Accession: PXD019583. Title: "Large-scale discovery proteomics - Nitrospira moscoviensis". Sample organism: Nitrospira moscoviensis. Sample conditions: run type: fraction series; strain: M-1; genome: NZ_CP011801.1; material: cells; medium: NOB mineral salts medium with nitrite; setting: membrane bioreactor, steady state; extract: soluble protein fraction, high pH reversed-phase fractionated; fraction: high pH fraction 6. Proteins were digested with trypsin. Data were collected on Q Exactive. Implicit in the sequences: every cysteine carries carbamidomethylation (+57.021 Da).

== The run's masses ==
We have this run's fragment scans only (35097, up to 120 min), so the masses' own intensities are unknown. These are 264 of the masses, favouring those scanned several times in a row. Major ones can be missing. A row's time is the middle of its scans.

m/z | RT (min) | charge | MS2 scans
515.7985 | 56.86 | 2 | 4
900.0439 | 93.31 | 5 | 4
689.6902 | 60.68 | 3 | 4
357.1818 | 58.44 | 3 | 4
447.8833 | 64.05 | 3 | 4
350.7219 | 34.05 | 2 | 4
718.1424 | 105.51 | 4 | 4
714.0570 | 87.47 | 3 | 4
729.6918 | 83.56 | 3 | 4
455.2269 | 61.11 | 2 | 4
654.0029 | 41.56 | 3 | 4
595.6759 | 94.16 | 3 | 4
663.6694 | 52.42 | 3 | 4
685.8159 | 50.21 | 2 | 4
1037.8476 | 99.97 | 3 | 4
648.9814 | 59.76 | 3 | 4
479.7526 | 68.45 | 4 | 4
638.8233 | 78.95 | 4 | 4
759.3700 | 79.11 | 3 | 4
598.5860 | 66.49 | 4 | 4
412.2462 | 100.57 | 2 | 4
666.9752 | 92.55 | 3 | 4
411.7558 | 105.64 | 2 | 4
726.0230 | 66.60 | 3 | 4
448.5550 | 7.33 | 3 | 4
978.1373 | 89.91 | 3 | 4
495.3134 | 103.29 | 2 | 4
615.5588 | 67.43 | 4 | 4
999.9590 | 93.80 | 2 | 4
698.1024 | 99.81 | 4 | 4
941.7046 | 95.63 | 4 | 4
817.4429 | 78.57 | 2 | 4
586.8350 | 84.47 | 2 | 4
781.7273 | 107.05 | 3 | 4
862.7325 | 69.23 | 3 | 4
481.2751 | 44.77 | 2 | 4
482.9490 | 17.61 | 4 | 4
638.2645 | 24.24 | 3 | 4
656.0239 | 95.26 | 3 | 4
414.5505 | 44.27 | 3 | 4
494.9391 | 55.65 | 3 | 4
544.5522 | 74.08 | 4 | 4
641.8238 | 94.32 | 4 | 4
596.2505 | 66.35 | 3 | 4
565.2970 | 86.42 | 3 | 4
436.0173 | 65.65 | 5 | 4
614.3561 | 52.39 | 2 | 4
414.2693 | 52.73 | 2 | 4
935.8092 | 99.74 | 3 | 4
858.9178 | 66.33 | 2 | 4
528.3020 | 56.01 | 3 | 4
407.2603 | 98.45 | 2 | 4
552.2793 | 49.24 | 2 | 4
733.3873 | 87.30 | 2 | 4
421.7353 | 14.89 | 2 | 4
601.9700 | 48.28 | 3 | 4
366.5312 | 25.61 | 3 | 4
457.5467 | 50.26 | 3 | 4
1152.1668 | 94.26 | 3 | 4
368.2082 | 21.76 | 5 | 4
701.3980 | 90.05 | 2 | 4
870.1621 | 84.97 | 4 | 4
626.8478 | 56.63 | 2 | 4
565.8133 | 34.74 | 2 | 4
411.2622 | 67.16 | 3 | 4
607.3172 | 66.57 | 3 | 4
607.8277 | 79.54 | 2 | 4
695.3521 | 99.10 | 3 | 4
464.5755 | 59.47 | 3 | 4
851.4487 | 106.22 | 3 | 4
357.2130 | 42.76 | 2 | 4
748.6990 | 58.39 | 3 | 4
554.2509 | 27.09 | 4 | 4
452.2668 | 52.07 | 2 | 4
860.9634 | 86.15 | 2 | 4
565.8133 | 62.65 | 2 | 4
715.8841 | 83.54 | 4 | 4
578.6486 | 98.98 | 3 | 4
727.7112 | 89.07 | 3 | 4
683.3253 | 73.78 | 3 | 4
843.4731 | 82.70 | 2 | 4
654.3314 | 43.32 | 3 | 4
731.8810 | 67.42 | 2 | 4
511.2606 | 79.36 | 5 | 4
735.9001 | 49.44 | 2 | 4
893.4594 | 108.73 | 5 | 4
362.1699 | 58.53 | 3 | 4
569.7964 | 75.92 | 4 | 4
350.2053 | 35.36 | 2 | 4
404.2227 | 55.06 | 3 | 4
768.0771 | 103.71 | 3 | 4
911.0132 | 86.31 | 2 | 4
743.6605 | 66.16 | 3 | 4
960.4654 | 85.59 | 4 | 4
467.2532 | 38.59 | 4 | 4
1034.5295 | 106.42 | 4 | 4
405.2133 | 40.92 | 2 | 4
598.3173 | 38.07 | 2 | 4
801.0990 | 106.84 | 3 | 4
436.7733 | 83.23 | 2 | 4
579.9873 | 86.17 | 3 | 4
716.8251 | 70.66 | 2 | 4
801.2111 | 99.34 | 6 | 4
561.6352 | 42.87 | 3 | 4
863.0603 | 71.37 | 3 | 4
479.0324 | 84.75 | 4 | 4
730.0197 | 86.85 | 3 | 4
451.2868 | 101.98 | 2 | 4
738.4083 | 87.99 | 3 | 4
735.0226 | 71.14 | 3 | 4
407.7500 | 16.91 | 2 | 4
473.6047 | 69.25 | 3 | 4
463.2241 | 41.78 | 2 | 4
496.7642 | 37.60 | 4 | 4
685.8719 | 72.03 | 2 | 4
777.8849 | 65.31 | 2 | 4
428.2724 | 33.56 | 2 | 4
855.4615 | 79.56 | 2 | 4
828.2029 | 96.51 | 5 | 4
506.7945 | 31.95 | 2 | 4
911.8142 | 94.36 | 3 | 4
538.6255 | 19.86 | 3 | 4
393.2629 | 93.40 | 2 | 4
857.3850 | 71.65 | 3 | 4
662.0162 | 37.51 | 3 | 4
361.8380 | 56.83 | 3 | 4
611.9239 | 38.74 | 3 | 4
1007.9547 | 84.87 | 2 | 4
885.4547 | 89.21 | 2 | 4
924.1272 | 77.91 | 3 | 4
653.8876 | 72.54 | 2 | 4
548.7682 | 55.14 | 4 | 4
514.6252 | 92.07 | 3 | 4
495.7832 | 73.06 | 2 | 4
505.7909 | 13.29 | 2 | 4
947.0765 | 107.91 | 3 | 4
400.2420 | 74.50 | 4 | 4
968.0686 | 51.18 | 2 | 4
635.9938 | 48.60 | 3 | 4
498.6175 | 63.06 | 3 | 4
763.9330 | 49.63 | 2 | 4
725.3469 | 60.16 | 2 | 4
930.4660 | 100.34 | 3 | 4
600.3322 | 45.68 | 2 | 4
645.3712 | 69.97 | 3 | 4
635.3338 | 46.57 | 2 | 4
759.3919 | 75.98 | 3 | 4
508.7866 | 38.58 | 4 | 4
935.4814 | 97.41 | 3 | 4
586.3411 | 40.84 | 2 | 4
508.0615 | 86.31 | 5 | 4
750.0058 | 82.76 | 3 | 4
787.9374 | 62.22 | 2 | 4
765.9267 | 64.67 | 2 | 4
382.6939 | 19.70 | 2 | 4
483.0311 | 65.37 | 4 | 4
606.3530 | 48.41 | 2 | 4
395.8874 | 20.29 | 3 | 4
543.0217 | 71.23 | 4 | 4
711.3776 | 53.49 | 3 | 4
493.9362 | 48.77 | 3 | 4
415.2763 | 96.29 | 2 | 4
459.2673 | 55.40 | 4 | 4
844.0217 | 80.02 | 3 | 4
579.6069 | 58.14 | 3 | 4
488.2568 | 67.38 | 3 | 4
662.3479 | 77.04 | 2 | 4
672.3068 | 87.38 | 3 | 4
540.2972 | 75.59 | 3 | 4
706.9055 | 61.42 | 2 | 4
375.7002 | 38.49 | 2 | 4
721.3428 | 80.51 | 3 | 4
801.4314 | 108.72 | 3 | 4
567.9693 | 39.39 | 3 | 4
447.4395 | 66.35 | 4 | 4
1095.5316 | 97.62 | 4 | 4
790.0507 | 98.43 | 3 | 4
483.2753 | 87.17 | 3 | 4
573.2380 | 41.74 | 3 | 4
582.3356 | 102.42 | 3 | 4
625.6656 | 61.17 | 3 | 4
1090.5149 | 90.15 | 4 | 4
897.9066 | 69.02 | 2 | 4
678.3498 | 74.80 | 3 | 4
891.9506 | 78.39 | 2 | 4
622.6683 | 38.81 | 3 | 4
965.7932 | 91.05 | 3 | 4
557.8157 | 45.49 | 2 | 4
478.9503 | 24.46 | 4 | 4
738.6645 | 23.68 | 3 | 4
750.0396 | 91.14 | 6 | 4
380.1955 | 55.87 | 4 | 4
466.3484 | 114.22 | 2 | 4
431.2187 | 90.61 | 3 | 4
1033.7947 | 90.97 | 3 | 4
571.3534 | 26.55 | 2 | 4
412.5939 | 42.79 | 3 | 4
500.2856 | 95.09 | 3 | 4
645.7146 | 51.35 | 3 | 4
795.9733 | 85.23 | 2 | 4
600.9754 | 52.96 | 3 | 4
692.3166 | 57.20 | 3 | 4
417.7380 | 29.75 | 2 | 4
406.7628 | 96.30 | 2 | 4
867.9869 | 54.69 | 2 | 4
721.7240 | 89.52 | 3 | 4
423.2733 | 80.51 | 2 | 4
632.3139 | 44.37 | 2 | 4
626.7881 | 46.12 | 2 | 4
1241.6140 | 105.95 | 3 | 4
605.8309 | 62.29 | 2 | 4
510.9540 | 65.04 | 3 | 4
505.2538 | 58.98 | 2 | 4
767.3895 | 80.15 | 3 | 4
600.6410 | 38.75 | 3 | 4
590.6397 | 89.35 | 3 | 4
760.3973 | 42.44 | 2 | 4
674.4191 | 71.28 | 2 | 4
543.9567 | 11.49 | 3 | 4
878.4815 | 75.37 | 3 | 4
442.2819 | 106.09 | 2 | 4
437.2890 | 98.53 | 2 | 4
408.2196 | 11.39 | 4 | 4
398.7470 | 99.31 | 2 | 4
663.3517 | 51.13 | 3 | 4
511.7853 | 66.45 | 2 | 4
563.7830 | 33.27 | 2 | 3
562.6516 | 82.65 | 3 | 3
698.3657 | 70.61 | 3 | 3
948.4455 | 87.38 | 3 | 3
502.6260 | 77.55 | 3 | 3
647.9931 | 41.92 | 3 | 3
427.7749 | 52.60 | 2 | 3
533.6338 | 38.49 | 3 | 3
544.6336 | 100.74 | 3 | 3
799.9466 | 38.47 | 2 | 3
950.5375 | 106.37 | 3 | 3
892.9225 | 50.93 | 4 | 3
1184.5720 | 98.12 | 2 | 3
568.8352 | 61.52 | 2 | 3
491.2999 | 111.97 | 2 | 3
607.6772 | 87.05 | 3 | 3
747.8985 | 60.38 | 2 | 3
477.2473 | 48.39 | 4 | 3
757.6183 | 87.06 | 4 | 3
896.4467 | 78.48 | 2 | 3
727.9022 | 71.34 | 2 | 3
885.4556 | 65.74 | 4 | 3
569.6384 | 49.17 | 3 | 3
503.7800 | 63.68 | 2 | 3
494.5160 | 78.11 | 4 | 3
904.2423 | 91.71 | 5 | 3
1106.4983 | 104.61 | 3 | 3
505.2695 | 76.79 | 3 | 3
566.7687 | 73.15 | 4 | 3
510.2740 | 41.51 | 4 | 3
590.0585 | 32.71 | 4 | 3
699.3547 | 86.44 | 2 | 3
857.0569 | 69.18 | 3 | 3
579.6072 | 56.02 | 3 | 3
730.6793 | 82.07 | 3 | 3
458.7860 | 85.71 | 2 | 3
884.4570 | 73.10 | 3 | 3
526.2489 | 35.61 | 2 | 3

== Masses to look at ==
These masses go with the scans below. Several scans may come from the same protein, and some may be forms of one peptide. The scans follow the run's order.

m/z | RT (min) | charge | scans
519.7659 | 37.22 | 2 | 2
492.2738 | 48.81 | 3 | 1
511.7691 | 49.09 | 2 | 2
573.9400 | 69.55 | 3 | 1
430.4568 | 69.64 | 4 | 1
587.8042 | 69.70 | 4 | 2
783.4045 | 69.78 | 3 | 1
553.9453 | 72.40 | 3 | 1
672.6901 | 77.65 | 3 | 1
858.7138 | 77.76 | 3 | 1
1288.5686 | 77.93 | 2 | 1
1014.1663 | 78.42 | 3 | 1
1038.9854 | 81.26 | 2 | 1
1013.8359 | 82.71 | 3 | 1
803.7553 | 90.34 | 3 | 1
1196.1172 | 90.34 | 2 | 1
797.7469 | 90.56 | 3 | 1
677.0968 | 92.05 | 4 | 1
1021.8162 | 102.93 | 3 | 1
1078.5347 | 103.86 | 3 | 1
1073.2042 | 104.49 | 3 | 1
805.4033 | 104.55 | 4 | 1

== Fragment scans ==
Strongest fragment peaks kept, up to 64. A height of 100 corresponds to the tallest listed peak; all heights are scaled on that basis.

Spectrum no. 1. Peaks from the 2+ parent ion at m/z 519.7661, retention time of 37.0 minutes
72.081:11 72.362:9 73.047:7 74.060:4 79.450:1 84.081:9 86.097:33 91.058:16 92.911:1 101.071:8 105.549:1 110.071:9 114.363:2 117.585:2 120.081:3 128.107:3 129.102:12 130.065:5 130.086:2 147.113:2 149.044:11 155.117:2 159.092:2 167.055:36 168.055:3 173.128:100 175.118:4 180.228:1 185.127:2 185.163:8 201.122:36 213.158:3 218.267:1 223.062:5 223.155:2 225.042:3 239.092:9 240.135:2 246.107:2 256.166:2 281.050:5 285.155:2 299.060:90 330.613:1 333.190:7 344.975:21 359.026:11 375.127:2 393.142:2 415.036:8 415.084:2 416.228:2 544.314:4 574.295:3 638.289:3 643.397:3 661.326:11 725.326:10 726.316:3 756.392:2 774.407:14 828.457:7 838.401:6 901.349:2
Peaks accounted for: 147.113 y1, 333.190 y2, 638.289 y5, 725.326 y6, 838.401 y7, 201.122 b2, 129.102 y1-H2O, 130.086 y1-NH3, 416.228 y3-CH4SO, 574.295 y5-CH4SO, 661.326 y6-CH4SO, 774.407 y7-CH4SO, 74.060 a1, 173.128 a2, 246.107 internal SGT, 393.142 internal SGTM(+15.99), 72.081 immonium V, 84.081 immonium K-NH3, 86.097 immonium L/I, 159.092 immonium W
Interpretation: TVLSGTM(+15.99)WK
Match probability: 0.99
Source protein: Uncharacterized protein (NITMOv2_2883, A0A0K2GEK4)

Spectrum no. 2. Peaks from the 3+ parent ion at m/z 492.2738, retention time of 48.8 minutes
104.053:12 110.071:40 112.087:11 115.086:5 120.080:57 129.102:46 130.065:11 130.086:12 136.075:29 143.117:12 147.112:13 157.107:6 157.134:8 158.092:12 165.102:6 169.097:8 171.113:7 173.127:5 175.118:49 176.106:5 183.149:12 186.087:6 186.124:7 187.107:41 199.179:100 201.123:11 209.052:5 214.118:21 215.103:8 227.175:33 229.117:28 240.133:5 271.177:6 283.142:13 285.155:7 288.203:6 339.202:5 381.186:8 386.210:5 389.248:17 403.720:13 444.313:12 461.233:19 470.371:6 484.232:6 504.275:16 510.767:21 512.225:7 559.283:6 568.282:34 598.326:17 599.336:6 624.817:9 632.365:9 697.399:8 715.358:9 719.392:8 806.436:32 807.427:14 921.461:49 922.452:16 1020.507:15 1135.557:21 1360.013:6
Peaks accounted for: 175.118 y1, 288.203 y2, 389.248 y3, 504.275 y4, 632.365 y5, 719.392 y6, 806.436 y7, 403.720 y7^2, 921.461 y8, 461.233 y8^2, 510.767 y9^2, 1135.557 y10, 568.282 y10^2, 624.817 y11^2, 227.175 b2, 157.107 y1-H2O, 158.092 y1-NH3, 271.177 y2-NH3, 186.124 y3-H2O^2, 559.283 y10-H2O^2, 199.179 a2, 187.107 internal DV-CO, 201.123 internal ID-CO, 215.103 internal DV, 229.117 internal ID, 112.087 immonium R-NH3
Interpretation: ILIDVDSSKDTLR
Match probability: 0.99
Source protein: Uncharacterized protein (NITMOv2_2883, A0A0K2GEK4)

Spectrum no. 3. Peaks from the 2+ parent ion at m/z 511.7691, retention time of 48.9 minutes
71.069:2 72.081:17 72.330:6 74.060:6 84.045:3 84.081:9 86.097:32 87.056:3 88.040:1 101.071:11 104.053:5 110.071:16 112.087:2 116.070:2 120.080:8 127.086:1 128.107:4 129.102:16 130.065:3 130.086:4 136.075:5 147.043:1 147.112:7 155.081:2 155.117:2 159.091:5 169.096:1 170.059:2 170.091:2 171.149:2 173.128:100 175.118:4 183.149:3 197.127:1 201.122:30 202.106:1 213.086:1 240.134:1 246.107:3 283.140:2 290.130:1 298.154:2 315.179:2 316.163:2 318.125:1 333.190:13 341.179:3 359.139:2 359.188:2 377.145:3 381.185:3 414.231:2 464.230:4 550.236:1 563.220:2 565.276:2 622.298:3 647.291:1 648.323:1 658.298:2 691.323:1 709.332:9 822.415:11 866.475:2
Compared with scan 1, this peptide measures about 15.99 Da lighter. The peaks in common include scan 1's b2, y1 and y2. Shifted by that mass: that scan's y5 to 622.298, y6 to 709.332, y7 to 822.415.
Peaks accounted for: 147.112 y1, 333.190 y2, 464.230 y3, 565.276 y4, 283.140 y4^2, 622.298 y5, 709.332 y6, 822.415 y7, 201.122 b2, 129.102 y1-H2O, 130.086 y1-NH3, 315.179 y2-H2O, 316.163 y2-NH3, 691.323 y6-H2O, 74.060 a1, 173.128 a2, 246.107 internal SGT, 290.130 internal MW-CO, 318.125 internal MW, 359.188 internal LSGT, 377.145 internal SGTM, 72.081 immonium V, 84.081 immonium K-NH3, 86.097 immonium L/I, 104.053 immonium M, 159.091 immonium W
Interpretation: TVLSGTMWK
Match probability: 0.99
Source protein: Uncharacterized protein (NITMOv2_2883, A0A0K2GEK4)

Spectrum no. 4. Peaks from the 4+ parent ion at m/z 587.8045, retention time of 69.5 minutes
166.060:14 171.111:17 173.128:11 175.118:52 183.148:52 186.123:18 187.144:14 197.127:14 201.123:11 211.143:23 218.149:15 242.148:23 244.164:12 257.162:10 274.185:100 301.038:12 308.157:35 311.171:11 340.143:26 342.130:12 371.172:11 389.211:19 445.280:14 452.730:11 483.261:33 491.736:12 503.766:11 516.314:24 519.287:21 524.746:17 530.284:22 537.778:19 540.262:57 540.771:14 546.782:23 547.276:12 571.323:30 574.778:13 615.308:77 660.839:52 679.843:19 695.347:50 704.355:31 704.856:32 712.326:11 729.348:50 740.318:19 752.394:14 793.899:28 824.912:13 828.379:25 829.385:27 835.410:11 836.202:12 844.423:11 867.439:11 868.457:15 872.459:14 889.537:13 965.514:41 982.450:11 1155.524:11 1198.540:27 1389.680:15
Peaks accounted for: 175.118 y1, 274.185 y2, 389.211 y3, 615.308 y5, 308.157 y5^2, 729.348 y6, 242.148 b2, 546.782 b9^2, 660.839 b11^2, 704.355 b12^2, 867.439 b15^2, 257.162 y2-NH3, 712.326 y6-NH3, 537.778 b9-H2O^2, 1389.680 b12-H2O, 695.347 b12-H2O^2, 311.171 internal VNP, 342.130 internal PED, 704.856 b12^2 M+1
Interpretation: IQHERPMLSLDSLVNPEDVR
Match probability: 0.90
Source protein: DNA ligase (ligA, A0A0K2GCN1)

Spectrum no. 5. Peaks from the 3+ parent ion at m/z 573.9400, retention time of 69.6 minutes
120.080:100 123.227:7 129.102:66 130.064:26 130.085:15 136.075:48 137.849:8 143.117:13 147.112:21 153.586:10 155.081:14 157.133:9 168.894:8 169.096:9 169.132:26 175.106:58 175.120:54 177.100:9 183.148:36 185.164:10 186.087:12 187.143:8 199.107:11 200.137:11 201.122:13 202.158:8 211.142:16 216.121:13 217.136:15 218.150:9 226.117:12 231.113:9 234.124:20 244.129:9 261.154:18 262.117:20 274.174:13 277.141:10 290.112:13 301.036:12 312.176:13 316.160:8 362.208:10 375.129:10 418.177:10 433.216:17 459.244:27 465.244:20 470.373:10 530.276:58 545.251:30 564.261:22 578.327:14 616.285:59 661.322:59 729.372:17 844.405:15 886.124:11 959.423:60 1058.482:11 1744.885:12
Peaks accounted for: 175.120 y1, 312.176 y2, 459.244 y3, 530.276 y4, 661.322 y5, 545.251 b4, 616.285 b5, 729.372 b6, 844.405 b7, 959.423 b8, 1058.482 b9, 120.080 immonium F
Interpretation: RLCDAIDDVMAFHR as its M+1 isotope
Match probability: 0.99
Source protein: DNA ligase (ligA, A0A0K2GCN1)

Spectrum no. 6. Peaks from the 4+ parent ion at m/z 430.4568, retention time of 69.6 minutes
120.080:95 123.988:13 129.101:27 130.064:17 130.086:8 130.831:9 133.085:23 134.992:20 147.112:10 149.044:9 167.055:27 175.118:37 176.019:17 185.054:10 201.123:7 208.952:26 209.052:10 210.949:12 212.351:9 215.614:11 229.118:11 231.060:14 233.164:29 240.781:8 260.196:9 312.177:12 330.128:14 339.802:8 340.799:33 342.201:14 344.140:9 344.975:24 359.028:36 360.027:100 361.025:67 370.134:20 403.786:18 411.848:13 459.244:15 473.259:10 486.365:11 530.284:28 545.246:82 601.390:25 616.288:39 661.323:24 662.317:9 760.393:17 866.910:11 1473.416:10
Peaks accounted for: 175.118 y1, 312.177 y2, 459.244 y3, 530.284 y4, 661.323 y5, 760.393 y6, 215.614 b3^2, 545.246 b4, 616.288 b5, 330.128 internal DDV, 120.080 immonium F
Interpretation: RLCDAIDDVMAFHR
Match probability: 0.99
Source protein: DNA ligase (ligA, A0A0K2GCN1)

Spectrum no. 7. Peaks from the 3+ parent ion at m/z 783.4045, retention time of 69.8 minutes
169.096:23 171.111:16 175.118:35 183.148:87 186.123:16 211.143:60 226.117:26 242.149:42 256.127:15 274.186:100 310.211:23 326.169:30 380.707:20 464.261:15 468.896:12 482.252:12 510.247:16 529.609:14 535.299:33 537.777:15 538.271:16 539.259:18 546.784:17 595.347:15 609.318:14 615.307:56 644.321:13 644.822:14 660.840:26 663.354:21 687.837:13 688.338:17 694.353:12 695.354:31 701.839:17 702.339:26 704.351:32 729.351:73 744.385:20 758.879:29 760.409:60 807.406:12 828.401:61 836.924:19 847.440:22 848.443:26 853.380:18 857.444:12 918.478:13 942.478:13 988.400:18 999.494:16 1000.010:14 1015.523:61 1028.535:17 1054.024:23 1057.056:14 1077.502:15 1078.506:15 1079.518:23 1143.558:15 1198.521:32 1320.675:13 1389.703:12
Same neutral mass as scan 4, in a different charge state and at about the same time. Shared peaks include scan 4's b2, b9^2, b11^2, b12^2, y1, y2, y5 and y6.
Peaks accounted for: 175.118 y1, 274.186 y2, 615.307 y5, 729.351 y6, 1028.535 y9, 1143.558 y10, 1054.024 y18^2, 242.149 b2, 546.784 b9^2, 1320.675 b11, 660.840 b11^2, 704.351 b12^2, 744.385 b6-NH3, 537.777 b9-H2O^2, 538.271 b9-NH3^2, 1389.703 b12-H2O, 695.354 b12-H2O^2
Interpretation: IQHERPMLSLDSLVNPEDVR
Match probability: 0.90
Source protein: DNA ligase (ligA, A0A0K2GCN1)
Another precursor seems to contribute: IPIDPAIRDGGDTGHPIVVADPASPQAAAFR (4+), giving 211.143 b2, 464.261 y4, 535.299 y5, 663.354 y6, 760.409 y7, 847.440 y8, 918.478 y9, 1015.523 y10

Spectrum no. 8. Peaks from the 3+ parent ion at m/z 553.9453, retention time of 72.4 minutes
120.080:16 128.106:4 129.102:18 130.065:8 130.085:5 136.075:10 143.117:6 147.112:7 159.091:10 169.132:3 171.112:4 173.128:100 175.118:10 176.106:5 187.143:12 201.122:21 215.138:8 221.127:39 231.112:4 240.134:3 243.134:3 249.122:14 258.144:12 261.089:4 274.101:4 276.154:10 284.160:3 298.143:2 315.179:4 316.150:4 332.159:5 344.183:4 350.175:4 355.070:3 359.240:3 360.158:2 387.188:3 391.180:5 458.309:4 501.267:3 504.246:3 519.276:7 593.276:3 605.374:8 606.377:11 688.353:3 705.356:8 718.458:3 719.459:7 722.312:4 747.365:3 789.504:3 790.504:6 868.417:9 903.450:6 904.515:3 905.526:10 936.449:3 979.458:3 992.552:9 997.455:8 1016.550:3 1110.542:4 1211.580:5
Peaks accounted for: 147.112 y1, 276.154 y2, 391.180 y3, 519.276 y4, 705.356 y5, 868.417 y6, 997.455 y7, 1110.542 y8, 1211.580 y9, 201.122 b2, 129.102 y1-H2O, 130.085 y1-NH3, 258.144 y2-H2O, 501.267 y4-H2O, 284.160 b3-H2O, 173.128 a2, 187.143 internal LT-CO, 215.138 internal LT, 221.127 internal TF-CO, 231.112 internal TF-H2O, 243.134 internal LE, 249.122 internal TF, 315.179 internal WK, 344.183 internal TLE, 120.080 immonium F, 136.075 immonium Y, 159.091 immonium W
Interpretation: SLTFTLEYWKDEK
Match probability: 0.99
Source protein: HicB family protein (NITMOv2_2259, A0A0K2GCJ2)
Another precursor seems to contribute: LSDALFVLAR (2+), giving 175.118 y1, 316.150 b3, 359.240 y3, 387.188 b4, 458.309 y4, 605.374 y5, 718.458 y6, 904.515 y8

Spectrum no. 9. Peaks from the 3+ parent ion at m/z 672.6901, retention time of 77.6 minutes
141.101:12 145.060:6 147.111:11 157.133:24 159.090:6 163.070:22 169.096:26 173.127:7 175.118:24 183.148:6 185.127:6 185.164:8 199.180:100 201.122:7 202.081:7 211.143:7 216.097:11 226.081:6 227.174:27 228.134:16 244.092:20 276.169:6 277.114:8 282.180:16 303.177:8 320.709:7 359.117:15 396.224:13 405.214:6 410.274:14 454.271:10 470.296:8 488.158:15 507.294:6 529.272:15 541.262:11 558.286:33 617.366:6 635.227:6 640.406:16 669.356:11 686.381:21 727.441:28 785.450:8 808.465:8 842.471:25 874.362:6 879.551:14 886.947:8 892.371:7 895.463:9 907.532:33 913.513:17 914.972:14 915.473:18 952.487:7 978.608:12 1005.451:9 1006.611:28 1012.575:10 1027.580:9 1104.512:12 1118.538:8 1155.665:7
Peaks accounted for: 163.070 y2, 277.114 y3, 558.286 y6, 686.381 y7, 785.450 y8, 1027.580 y10, 1155.665 y11, 895.463 y16^2, 227.174 b2, 1118.538 b9, 145.060 y2-H2O, 541.262 y6-NH3, 669.356 y7-NH3, 886.947 y16-NH3^2, 199.180 a2, 282.180 internal PAL, 359.117 internal NED, 396.224 internal PALN, 405.214 internal EFK, 410.274 internal KPAL, 470.296 internal KELV, 488.158 internal NEDE
Interpretation: ILNEDEFKELVKPALNSG
Match probability: 0.99
Source protein: DNA ligase (ligA, A0A0K2GCN1)
Another precursor seems to contribute: AEALRPLGVVVADSPALALR (3+), giving 175.118 y1, 727.441 y7, 808.465 b8, 842.471 y8, 907.532 b9, 913.513 y9, 1012.575 y10

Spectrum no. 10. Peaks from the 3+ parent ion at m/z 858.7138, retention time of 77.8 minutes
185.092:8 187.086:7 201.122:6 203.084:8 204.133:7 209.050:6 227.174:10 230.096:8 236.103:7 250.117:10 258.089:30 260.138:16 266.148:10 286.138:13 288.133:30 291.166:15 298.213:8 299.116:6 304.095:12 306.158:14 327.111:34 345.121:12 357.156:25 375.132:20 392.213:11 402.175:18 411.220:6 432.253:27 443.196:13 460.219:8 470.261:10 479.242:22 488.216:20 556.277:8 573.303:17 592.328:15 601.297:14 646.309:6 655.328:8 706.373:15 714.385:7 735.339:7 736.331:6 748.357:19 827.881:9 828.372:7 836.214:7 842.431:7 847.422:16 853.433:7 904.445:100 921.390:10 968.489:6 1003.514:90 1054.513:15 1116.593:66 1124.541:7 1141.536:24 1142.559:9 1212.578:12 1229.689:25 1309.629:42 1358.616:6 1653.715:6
Peaks accounted for: 204.133 y2, 291.166 y3, 392.213 y4, 479.242 y5, 592.328 y6, 706.373 y7, 853.433 y8, 1054.513 y10, 1141.536 y11, 1212.578 y12, 1309.629 y13, 655.328 y13^2, 735.339 y14^2, 288.133 b2, 402.175 b3, 921.390 b7, 646.309 y13-H2O^2, 260.138 a2, 327.111 internal PSC-H2O, 345.121 internal PSC, 357.156 internal PCV
Interpretation: TWNYPCVPSCPASSNFNLSTSGK
Match probability: 0.99
Source protein: Uncharacterized protein (NITMOv2_2883, A0A0K2GEK4)

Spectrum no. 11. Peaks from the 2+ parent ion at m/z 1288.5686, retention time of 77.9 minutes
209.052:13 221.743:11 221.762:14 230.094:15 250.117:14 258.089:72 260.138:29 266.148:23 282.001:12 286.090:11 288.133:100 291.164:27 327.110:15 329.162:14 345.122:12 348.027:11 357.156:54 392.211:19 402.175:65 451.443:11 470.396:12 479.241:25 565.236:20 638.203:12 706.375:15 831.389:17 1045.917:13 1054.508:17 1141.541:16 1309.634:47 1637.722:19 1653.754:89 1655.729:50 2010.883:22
Peaks accounted for: 291.164 y3, 392.211 y4, 479.241 y5, 706.375 y7, 1054.508 y10, 1141.541 y11, 1309.634 y13, 1653.754 y16, 288.133 b2, 402.175 b3, 565.236 b4, 260.138 a2, 230.094 internal PC-CO, 258.089 internal PC, 327.110 internal PSC-H2O, 345.122 internal PSC, 357.156 internal PCV
Interpretation: TWNYPCVPSCPASSNFNLSTSGK as its M+2 isotope
Match probability: 0.99
Source protein: Uncharacterized protein (NITMOv2_2883, A0A0K2GEK4)

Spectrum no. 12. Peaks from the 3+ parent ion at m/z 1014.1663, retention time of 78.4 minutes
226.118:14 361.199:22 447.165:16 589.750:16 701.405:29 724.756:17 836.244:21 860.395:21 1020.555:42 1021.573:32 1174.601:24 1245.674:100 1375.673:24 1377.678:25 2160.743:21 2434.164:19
Peaks accounted for: 361.199 y2, 701.405 y5, 1020.555 y8, 1245.674 y10, 860.395 b7, 1375.673 b12, 2434.164 b22-NH3, 226.118 internal PQ
Interpretation: MENTRVEIVTTTPSSM(+15.99)PQGYVIQVWR as its M+2 isotope
Match probability: 0.55
Source protein: Uncharacterized protein (NITMOv2_2883, A0A0K2GEK4), if the peptide is right

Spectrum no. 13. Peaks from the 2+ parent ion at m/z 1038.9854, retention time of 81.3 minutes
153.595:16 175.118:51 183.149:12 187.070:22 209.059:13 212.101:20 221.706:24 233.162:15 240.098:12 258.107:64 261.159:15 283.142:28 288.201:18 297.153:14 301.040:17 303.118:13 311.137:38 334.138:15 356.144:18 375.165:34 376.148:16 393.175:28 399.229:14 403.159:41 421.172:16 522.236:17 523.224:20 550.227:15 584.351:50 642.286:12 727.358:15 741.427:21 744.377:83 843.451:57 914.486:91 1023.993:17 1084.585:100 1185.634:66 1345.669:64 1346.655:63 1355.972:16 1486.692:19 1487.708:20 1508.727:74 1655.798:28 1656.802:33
Peaks accounted for: 175.118 y1, 288.201 y2, 584.351 y5, 744.377 y6, 843.451 y7, 914.486 y8, 1084.585 y10, 1185.634 y11, 1345.669 y12, 1508.727 y13, 1655.798 y14, 187.070 b2, 258.107 b3, 421.172 b4, 399.229 y3-NH3, 727.358 y6-NH3, 240.098 b3-H2O, 403.159 b4-H2O, 550.227 b5-H2O, 393.175 a4, 283.142 internal YF-CO, 297.153 internal PAQ, 311.137 internal YF, 1656.802 y14 M+1
Interpretation: EGAYFYCTGLAVCPAQLR as its M+1 isotope
Match probability: 0.99
Source protein: DNA ligase (ligA, A0A0K2GCN1)

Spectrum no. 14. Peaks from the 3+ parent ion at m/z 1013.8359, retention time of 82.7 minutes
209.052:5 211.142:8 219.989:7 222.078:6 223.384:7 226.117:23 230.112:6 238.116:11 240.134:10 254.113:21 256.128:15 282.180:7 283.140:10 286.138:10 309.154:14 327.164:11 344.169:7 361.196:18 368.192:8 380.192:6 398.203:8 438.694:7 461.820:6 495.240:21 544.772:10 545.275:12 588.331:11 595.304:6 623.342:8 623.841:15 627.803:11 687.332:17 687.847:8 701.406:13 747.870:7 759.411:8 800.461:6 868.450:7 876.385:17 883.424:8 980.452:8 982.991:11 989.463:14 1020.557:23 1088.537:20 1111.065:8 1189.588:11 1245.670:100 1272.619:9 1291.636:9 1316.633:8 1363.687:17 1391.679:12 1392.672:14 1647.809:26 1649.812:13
Peaks accounted for: 361.196 y2, 588.331 y4, 701.406 y5, 1020.557 y8, 1245.670 y10, 623.342 y10^2, 1647.809 y14, 876.385 b7, 438.694 b7^2, 989.463 b8, 495.240 b8^2, 1088.537 b9, 544.772 b9^2, 1189.588 b10, 595.304 b10^2, 1391.679 b12, 344.169 y2-NH3, 1272.619 b11-H2O, 687.332 b12-H2O^2, 1363.687 a12, 226.117 internal PQ, 283.140 internal PQG, 286.138 internal TPS, 545.275 b9^2 M+1, 623.841 y10^2 M+1, 1392.672 b12 M+1
Interpretation: M(+15.99)ENTRVEIVTTTPSSMPQGYVIQVWR as its M+1 isotope
Match probability: 0.90
Source protein: Uncharacterized protein (NITMOv2_2883, A0A0K2GEK4)

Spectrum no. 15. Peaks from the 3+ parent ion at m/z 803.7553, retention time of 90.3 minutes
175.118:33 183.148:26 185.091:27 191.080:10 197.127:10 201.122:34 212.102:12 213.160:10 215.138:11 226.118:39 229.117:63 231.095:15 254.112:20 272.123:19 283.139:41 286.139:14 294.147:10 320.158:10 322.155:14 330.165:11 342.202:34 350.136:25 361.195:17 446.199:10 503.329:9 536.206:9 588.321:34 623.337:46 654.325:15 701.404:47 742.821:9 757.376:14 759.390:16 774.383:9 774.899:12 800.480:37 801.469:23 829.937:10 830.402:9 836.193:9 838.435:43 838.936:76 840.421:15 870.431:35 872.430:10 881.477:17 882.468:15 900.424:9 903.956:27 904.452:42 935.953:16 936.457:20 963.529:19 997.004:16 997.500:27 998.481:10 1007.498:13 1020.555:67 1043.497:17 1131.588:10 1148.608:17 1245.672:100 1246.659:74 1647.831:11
Peaks accounted for: 175.118 y1, 361.195 y2, 588.321 y4, 701.404 y5, 800.480 y6, 963.529 y7, 1020.555 y8, 1148.608 y9, 1245.672 y10, 623.337 y10^2, 229.117 b2, 342.202 b3, 1131.588 y9-NH3, 201.122 a2, 254.112 internal PSS-H2O, 272.123 internal PSS, 283.139 internal PQG, 286.139 internal TPS, 320.158 internal GYV, 446.199 internal PQGY
Interpretation: VEIVTTTPSSM(+15.99)PQGYVIQVWR as its M+2 isotope
Match probability: 0.90
Source protein: Uncharacterized protein (NITMOv2_2883, A0A0K2GEK4)

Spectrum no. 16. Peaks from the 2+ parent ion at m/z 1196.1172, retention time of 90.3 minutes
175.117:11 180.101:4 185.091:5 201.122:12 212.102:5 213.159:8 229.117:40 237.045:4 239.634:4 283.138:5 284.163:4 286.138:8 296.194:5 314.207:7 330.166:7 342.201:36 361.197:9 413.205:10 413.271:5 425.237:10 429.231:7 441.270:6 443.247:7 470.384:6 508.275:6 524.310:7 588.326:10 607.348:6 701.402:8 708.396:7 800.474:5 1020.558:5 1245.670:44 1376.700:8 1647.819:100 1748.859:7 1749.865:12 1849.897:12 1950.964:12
Peaks accounted for: 175.117 y1, 361.197 y2, 588.326 y4, 701.402 y5, 800.474 y6, 1020.558 y8, 1245.670 y10, 1376.700 y11, 1647.819 y14, 1748.859 y15, 1849.897 y16, 1950.964 y17, 229.117 b2, 342.201 b3, 441.270 b4, 524.310 b5-H2O, 201.122 a2, 314.207 a3, 413.271 a4, 185.091 internal PS, 213.159 internal IV, 283.138 internal PQG, 286.138 internal TPS, 443.247 internal EIVT, 1749.865 y15 M+1
Interpretation: VEIVTTTPSSMPQGYVIQVWR
Match probability: 0.99
Source protein: Uncharacterized protein (NITMOv2_2883, A0A0K2GEK4)

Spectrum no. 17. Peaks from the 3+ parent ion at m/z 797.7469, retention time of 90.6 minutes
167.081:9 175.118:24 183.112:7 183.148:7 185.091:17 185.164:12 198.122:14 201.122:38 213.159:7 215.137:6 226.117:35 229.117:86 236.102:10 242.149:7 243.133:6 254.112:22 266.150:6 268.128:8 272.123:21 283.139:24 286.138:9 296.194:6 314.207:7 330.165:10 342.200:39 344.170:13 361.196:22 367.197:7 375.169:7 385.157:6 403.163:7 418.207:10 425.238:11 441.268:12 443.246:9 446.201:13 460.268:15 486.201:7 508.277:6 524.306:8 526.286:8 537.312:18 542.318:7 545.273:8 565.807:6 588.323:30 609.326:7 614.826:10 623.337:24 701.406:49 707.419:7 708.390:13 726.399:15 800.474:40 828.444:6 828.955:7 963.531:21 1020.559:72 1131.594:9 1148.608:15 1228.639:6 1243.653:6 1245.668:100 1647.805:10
The same neutral mass as scan 16, in a different charge state and at about the same time. Shared peaks include that scan's b4, y1, y2, y4, y5, y6, y8 and y10.
Peaks accounted for: 175.118 y1, 361.196 y2, 460.268 y3, 588.323 y4, 701.406 y5, 800.474 y6, 963.531 y7, 1020.559 y8, 1148.608 y9, 1245.668 y10, 623.337 y10^2, 229.117 b2, 342.200 b3, 441.268 b4, 542.318 b5, 344.170 y2-NH3, 1131.594 y9-NH3, 1228.639 y10-NH3, 614.826 y10-NH3^2, 524.306 b5-H2O, 726.399 b7-H2O, 201.122 a2, 314.207 a3, 167.081 internal PS-H2O, 185.091 internal PS, 185.164 internal IV-CO, 198.122 internal PQ-CO, 213.159 internal IV, 215.137 internal EI-CO, 226.117 internal PQ, 242.149 internal IQ, 243.133 internal EI, 254.112 internal PSS-H2O, 268.128 internal TPS-H2O, 272.123 internal PSS, 283.139 internal PQG, 286.138 internal TPS, 403.163 internal PSSM, 443.246 internal EIVT, 446.201 internal PQGY, 545.273 internal PQGYV
Interpretation: VEIVTTTPSSMPQGYVIQVWR
Match probability: 0.99
Source protein: Uncharacterized protein (NITMOv2_2883, A0A0K2GEK4)

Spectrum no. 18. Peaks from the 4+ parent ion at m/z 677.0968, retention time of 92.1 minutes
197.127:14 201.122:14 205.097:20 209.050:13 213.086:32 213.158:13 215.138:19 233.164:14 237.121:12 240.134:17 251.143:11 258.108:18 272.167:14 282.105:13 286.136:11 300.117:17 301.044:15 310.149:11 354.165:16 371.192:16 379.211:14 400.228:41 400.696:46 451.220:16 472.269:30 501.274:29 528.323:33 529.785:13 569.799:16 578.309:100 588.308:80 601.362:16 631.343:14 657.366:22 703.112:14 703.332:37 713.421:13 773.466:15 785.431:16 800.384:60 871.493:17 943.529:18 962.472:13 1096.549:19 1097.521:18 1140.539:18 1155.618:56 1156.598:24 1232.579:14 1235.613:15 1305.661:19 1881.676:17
Peaks accounted for: 501.274 y4, 251.143 y4^2, 588.308 y5, 703.332 y6, 800.384 y7, 400.696 y7^2, 451.220 y8^2, 631.343 b5, 1096.549 y10-NH3, 233.164 a2, 282.105 internal PDS-H2O, 286.136 internal SPT, 300.117 internal PDS, 371.192 internal QEL
Interpretation: LFQELVELEAAHPDLVTPDSPTQR
Match probability: 0.90
Source protein: DNA ligase (ligA, A0A0K2GCN1)

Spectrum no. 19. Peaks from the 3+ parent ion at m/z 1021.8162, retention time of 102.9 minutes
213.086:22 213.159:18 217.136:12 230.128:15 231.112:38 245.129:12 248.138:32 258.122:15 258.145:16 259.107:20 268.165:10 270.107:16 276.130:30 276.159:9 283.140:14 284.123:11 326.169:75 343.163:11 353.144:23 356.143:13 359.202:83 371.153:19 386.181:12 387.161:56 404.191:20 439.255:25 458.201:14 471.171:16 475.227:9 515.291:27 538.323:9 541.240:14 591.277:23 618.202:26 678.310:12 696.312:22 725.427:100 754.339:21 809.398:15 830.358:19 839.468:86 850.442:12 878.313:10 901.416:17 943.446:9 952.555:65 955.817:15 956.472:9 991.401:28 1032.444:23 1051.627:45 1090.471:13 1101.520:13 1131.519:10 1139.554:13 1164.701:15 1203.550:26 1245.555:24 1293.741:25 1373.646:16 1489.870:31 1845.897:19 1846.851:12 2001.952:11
Peaks accounted for: 276.159 y2, 591.277 y4, 754.339 y5, 901.416 y6, 1032.444 y7, 1131.519 y8, 1245.555 y9, 1373.646 y10, 2001.952 y16, 276.130 b2, 404.191 b3, 475.227 b4, 258.145 y2-H2O, 258.122 b2-H2O, 259.107 b2-NH3, 386.181 b3-H2O, 387.161 b3-NH3, 458.201 b4-NH3, 248.138 a2
Interpretation: QFQATATDAQGVETEIKNVMFYWEEK
Match probability: 0.99
Source protein: Uncharacterized protein (NITMOv2_0909, A0A0K2G8Q7)
Another precursor seems to contribute: VLPEEDM(+15.99)PYLPDGTPVEIVLNPLGVPSR (3+), giving 213.159 b2, 359.202 y3, 439.255 b4, 515.291 y5, 725.427 y7, 830.358 b7, 839.468 y8, 952.555 y9, 1051.627 y10, 1090.471 b9, 1164.701 y11, 1203.550 b10, 1293.741 y12, 1489.870 y14

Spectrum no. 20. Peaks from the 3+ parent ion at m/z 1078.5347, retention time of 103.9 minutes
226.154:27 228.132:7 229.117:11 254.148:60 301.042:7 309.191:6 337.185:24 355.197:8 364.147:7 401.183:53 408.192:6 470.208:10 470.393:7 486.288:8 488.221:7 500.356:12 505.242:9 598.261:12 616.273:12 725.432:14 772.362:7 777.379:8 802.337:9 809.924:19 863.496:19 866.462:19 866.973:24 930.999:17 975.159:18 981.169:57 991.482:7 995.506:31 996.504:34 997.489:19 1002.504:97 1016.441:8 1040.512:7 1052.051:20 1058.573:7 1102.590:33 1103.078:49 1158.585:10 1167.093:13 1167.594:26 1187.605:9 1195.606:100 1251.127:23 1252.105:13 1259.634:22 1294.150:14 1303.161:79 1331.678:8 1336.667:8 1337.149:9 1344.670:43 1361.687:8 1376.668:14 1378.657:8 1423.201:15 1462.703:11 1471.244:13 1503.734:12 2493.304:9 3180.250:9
Peaks accounted for: 500.356 y4, 863.496 y7, 809.924 y13^2, 866.462 y14^2, 930.999 y15^2, 995.506 y16^2, 1052.051 y17^2, 1102.590 y18^2, 1167.093 y19^2, 1195.606 y20^2, 1259.634 y21^2, 1303.161 y22^2, 1376.668 y23^2, 229.117 b2, 1158.585 y19-NH3^2, 1251.127 y21-NH3^2, 1294.150 y22-H2O^2, 1344.670 y23-CH4SO^2, 254.148 internal VPG, 364.147 internal AYE, 401.183 internal PGVM(+15.99), 616.273 internal PGVM(+15.99)SQ, 1167.594 y19^2 M+1
Interpretation: EVPGVM(+15.99)SQGETLEELQENIRDAYELVLR
Match probability: 0.99
Source protein: HicB family protein (NITMOv2_2259, A0A0K2GCJ2)

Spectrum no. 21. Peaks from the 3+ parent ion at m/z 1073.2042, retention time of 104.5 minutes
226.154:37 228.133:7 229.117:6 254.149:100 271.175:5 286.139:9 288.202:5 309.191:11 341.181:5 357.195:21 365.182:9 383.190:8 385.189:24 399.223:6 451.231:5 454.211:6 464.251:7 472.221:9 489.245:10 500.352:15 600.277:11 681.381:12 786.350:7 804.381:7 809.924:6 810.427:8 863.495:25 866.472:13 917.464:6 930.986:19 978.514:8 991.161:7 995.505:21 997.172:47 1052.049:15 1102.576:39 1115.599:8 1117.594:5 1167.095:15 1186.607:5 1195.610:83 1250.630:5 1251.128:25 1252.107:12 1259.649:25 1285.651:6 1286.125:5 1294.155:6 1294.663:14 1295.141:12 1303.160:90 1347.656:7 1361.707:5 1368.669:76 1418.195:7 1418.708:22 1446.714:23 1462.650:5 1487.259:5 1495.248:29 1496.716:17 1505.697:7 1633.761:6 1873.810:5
Against scan 20, the neutral mass is about 15.99 Da lighter. The peaks in common include scan 20's y15^2, y16^2, y17^2, y18^2, y19^2, y20^2, y21^2 and y22^2. Shifted by that mass, divided by the ion's charge: that scan's y23^2 to 1368.669.
Peaks accounted for: 288.202 y2, 500.352 y4, 863.495 y7, 978.514 y8, 681.381 y11^2, 809.924 y13^2, 866.472 y14^2, 930.986 y15^2, 995.505 y16^2, 1052.049 y17^2, 1102.576 y18^2, 1167.095 y19^2, 1195.610 y20^2, 1259.649 y21^2, 1303.160 y22^2, 1368.669 y23^2, 1418.195 y24^2, 1446.714 y25^2, 1495.248 y26^2, 229.117 b2, 383.190 b4, 271.175 y2-NH3, 1117.594 y9-NH3, 1186.607 y20-H2O^2, 1250.630 y21-H2O^2, 1251.128 y21-NH3^2, 1294.155 y22-H2O^2, 365.182 b4-H2O, 464.251 b5-H2O, 228.133 internal NI, 254.149 internal VPG, 385.189 internal PGVM, 472.221 internal PGVMS, 600.277 internal PGVMSQ, 810.427 y13^2 M+1, 1294.663 y22-H2O^2 M+1, 1418.708 y24^2 M+1
Interpretation: EVPGVMSQGETLEELQENIRDAYELVLR
Match probability: 0.99
Source protein: HicB family protein (NITMOv2_2259, A0A0K2GCJ2)

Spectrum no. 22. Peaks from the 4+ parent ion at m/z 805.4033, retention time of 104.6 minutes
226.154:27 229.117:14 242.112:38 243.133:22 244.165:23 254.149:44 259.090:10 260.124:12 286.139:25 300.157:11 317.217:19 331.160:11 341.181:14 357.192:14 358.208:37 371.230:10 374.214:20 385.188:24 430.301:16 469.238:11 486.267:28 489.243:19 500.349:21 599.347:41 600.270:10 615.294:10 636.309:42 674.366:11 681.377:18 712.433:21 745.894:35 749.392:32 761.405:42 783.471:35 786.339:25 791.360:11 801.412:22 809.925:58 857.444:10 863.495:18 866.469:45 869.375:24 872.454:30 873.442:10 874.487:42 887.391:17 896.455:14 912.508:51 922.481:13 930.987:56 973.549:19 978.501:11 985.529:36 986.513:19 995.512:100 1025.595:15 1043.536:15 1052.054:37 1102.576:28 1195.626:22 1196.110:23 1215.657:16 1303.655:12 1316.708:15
Peaks accounted for: 500.349 y4, 863.495 y7, 681.377 y11^2, 745.894 y12^2, 809.925 y13^2, 866.469 y14^2, 930.987 y15^2, 995.512 y16^2, 1052.054 y17^2, 1102.576 y18^2, 229.117 b2, 801.412 y13-NH3^2, 922.481 y15-NH3^2, 986.513 y16-H2O^2, 1043.536 y17-NH3^2, 254.149 internal VPG, 385.188 internal PGVM
Interpretation: EVPGVMSQGETLEELQENIRDAYELVLR as its M+1 isotope
Match probability: 0.85
Source protein: HicB family protein (NITMOv2_2259, A0A0K2GCJ2)

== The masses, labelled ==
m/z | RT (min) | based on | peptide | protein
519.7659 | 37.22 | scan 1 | TVLSGTM(+15.99)WK | Uncharacterized protein (A0A0K2GEK4)
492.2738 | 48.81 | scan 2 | ILIDVDSSKDTLR | Uncharacterized protein (A0A0K2GEK4)
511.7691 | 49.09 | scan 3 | TVLSGTMWK | Uncharacterized protein (A0A0K2GEK4)
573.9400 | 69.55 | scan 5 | RLCDAIDDVMAFHR as its M+1 isotope | ligA
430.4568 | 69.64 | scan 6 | RLCDAIDDVMAFHR | ligA
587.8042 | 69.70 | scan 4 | IQHERPMLSLDSLVNPEDVR | ligA
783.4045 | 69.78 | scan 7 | IQHERPMLSLDSLVNPEDVR | ligA
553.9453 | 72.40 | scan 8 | SLTFTLEYWKDEK | HicB family protein (A0A0K2GCJ2)
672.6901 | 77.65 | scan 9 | ILNEDEFKELVKPALNSG | ligA
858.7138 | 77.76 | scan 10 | TWNYPCVPSCPASSNFNLSTSGK | Uncharacterized protein (A0A0K2GEK4)
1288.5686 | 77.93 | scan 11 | TWNYPCVPSCPASSNFNLSTSGK as its M+2 isotope | Uncharacterized protein (A0A0K2GEK4)
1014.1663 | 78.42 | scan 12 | MENTRVEIVTTTPSSM(+15.99)PQGYVIQVWR as its M+2 isotope (uncertain) | Uncharacterized protein (A0A0K2GEK4), if the peptide is right
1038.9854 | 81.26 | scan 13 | EGAYFYCTGLAVCPAQLR as its M+1 isotope | ligA
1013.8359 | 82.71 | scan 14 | M(+15.99)ENTRVEIVTTTPSSMPQGYVIQVWR as its M+1 isotope | Uncharacterized protein (A0A0K2GEK4)
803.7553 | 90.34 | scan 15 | VEIVTTTPSSM(+15.99)PQGYVIQVWR as its M+2 isotope | Uncharacterized protein (A0A0K2GEK4)
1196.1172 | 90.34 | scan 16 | VEIVTTTPSSMPQGYVIQVWR | Uncharacterized protein (A0A0K2GEK4)
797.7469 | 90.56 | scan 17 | VEIVTTTPSSMPQGYVIQVWR | Uncharacterized protein (A0A0K2GEK4)
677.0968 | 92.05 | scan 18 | LFQELVELEAAHPDLVTPDSPTQR | ligA
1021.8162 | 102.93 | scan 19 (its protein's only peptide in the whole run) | QFQATATDAQGVETEIKNVMFYWEEK | Uncharacterized protein (A0A0K2G8Q7) (rests on one peptide)
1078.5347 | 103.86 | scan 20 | EVPGVM(+15.99)SQGETLEELQENIRDAYELVLR | HicB family protein (A0A0K2GCJ2)
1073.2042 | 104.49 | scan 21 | EVPGVMSQGETLEELQENIRDAYELVLR | HicB family protein (A0A0K2GCJ2)
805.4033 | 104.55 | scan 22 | EVPGVMSQGETLEELQENIRDAYELVLR as its M+1 isotope | HicB family protein (A0A0K2GCJ2)

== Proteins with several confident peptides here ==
- Scans 1, 2, 3, 10, 11, 14, 15, 16 and 17: 5 peptides of Uncharacterized protein (NITMOv2_2883, A0A0K2GEK4). These scans cover residues 88-126, 145-153 and 186-208 of its 388 residues. Scan 12 may belong here too.
- Scans 4, 5, 6, 7, 9, 13 and 18: 5 peptides of DNA ligase (ligA, A0A0K2GCN1). These scans cover residues 73-96, 108-127, 292-305, 452-469 and 690-707 of its 707 residues.
- Scans 8, 20, 21 and 22: 2 peptides of HicB family protein (NITMOv2_2259, A0A0K2GCJ2). These scans cover residues 5-17 and 25-52 of its 74 residues.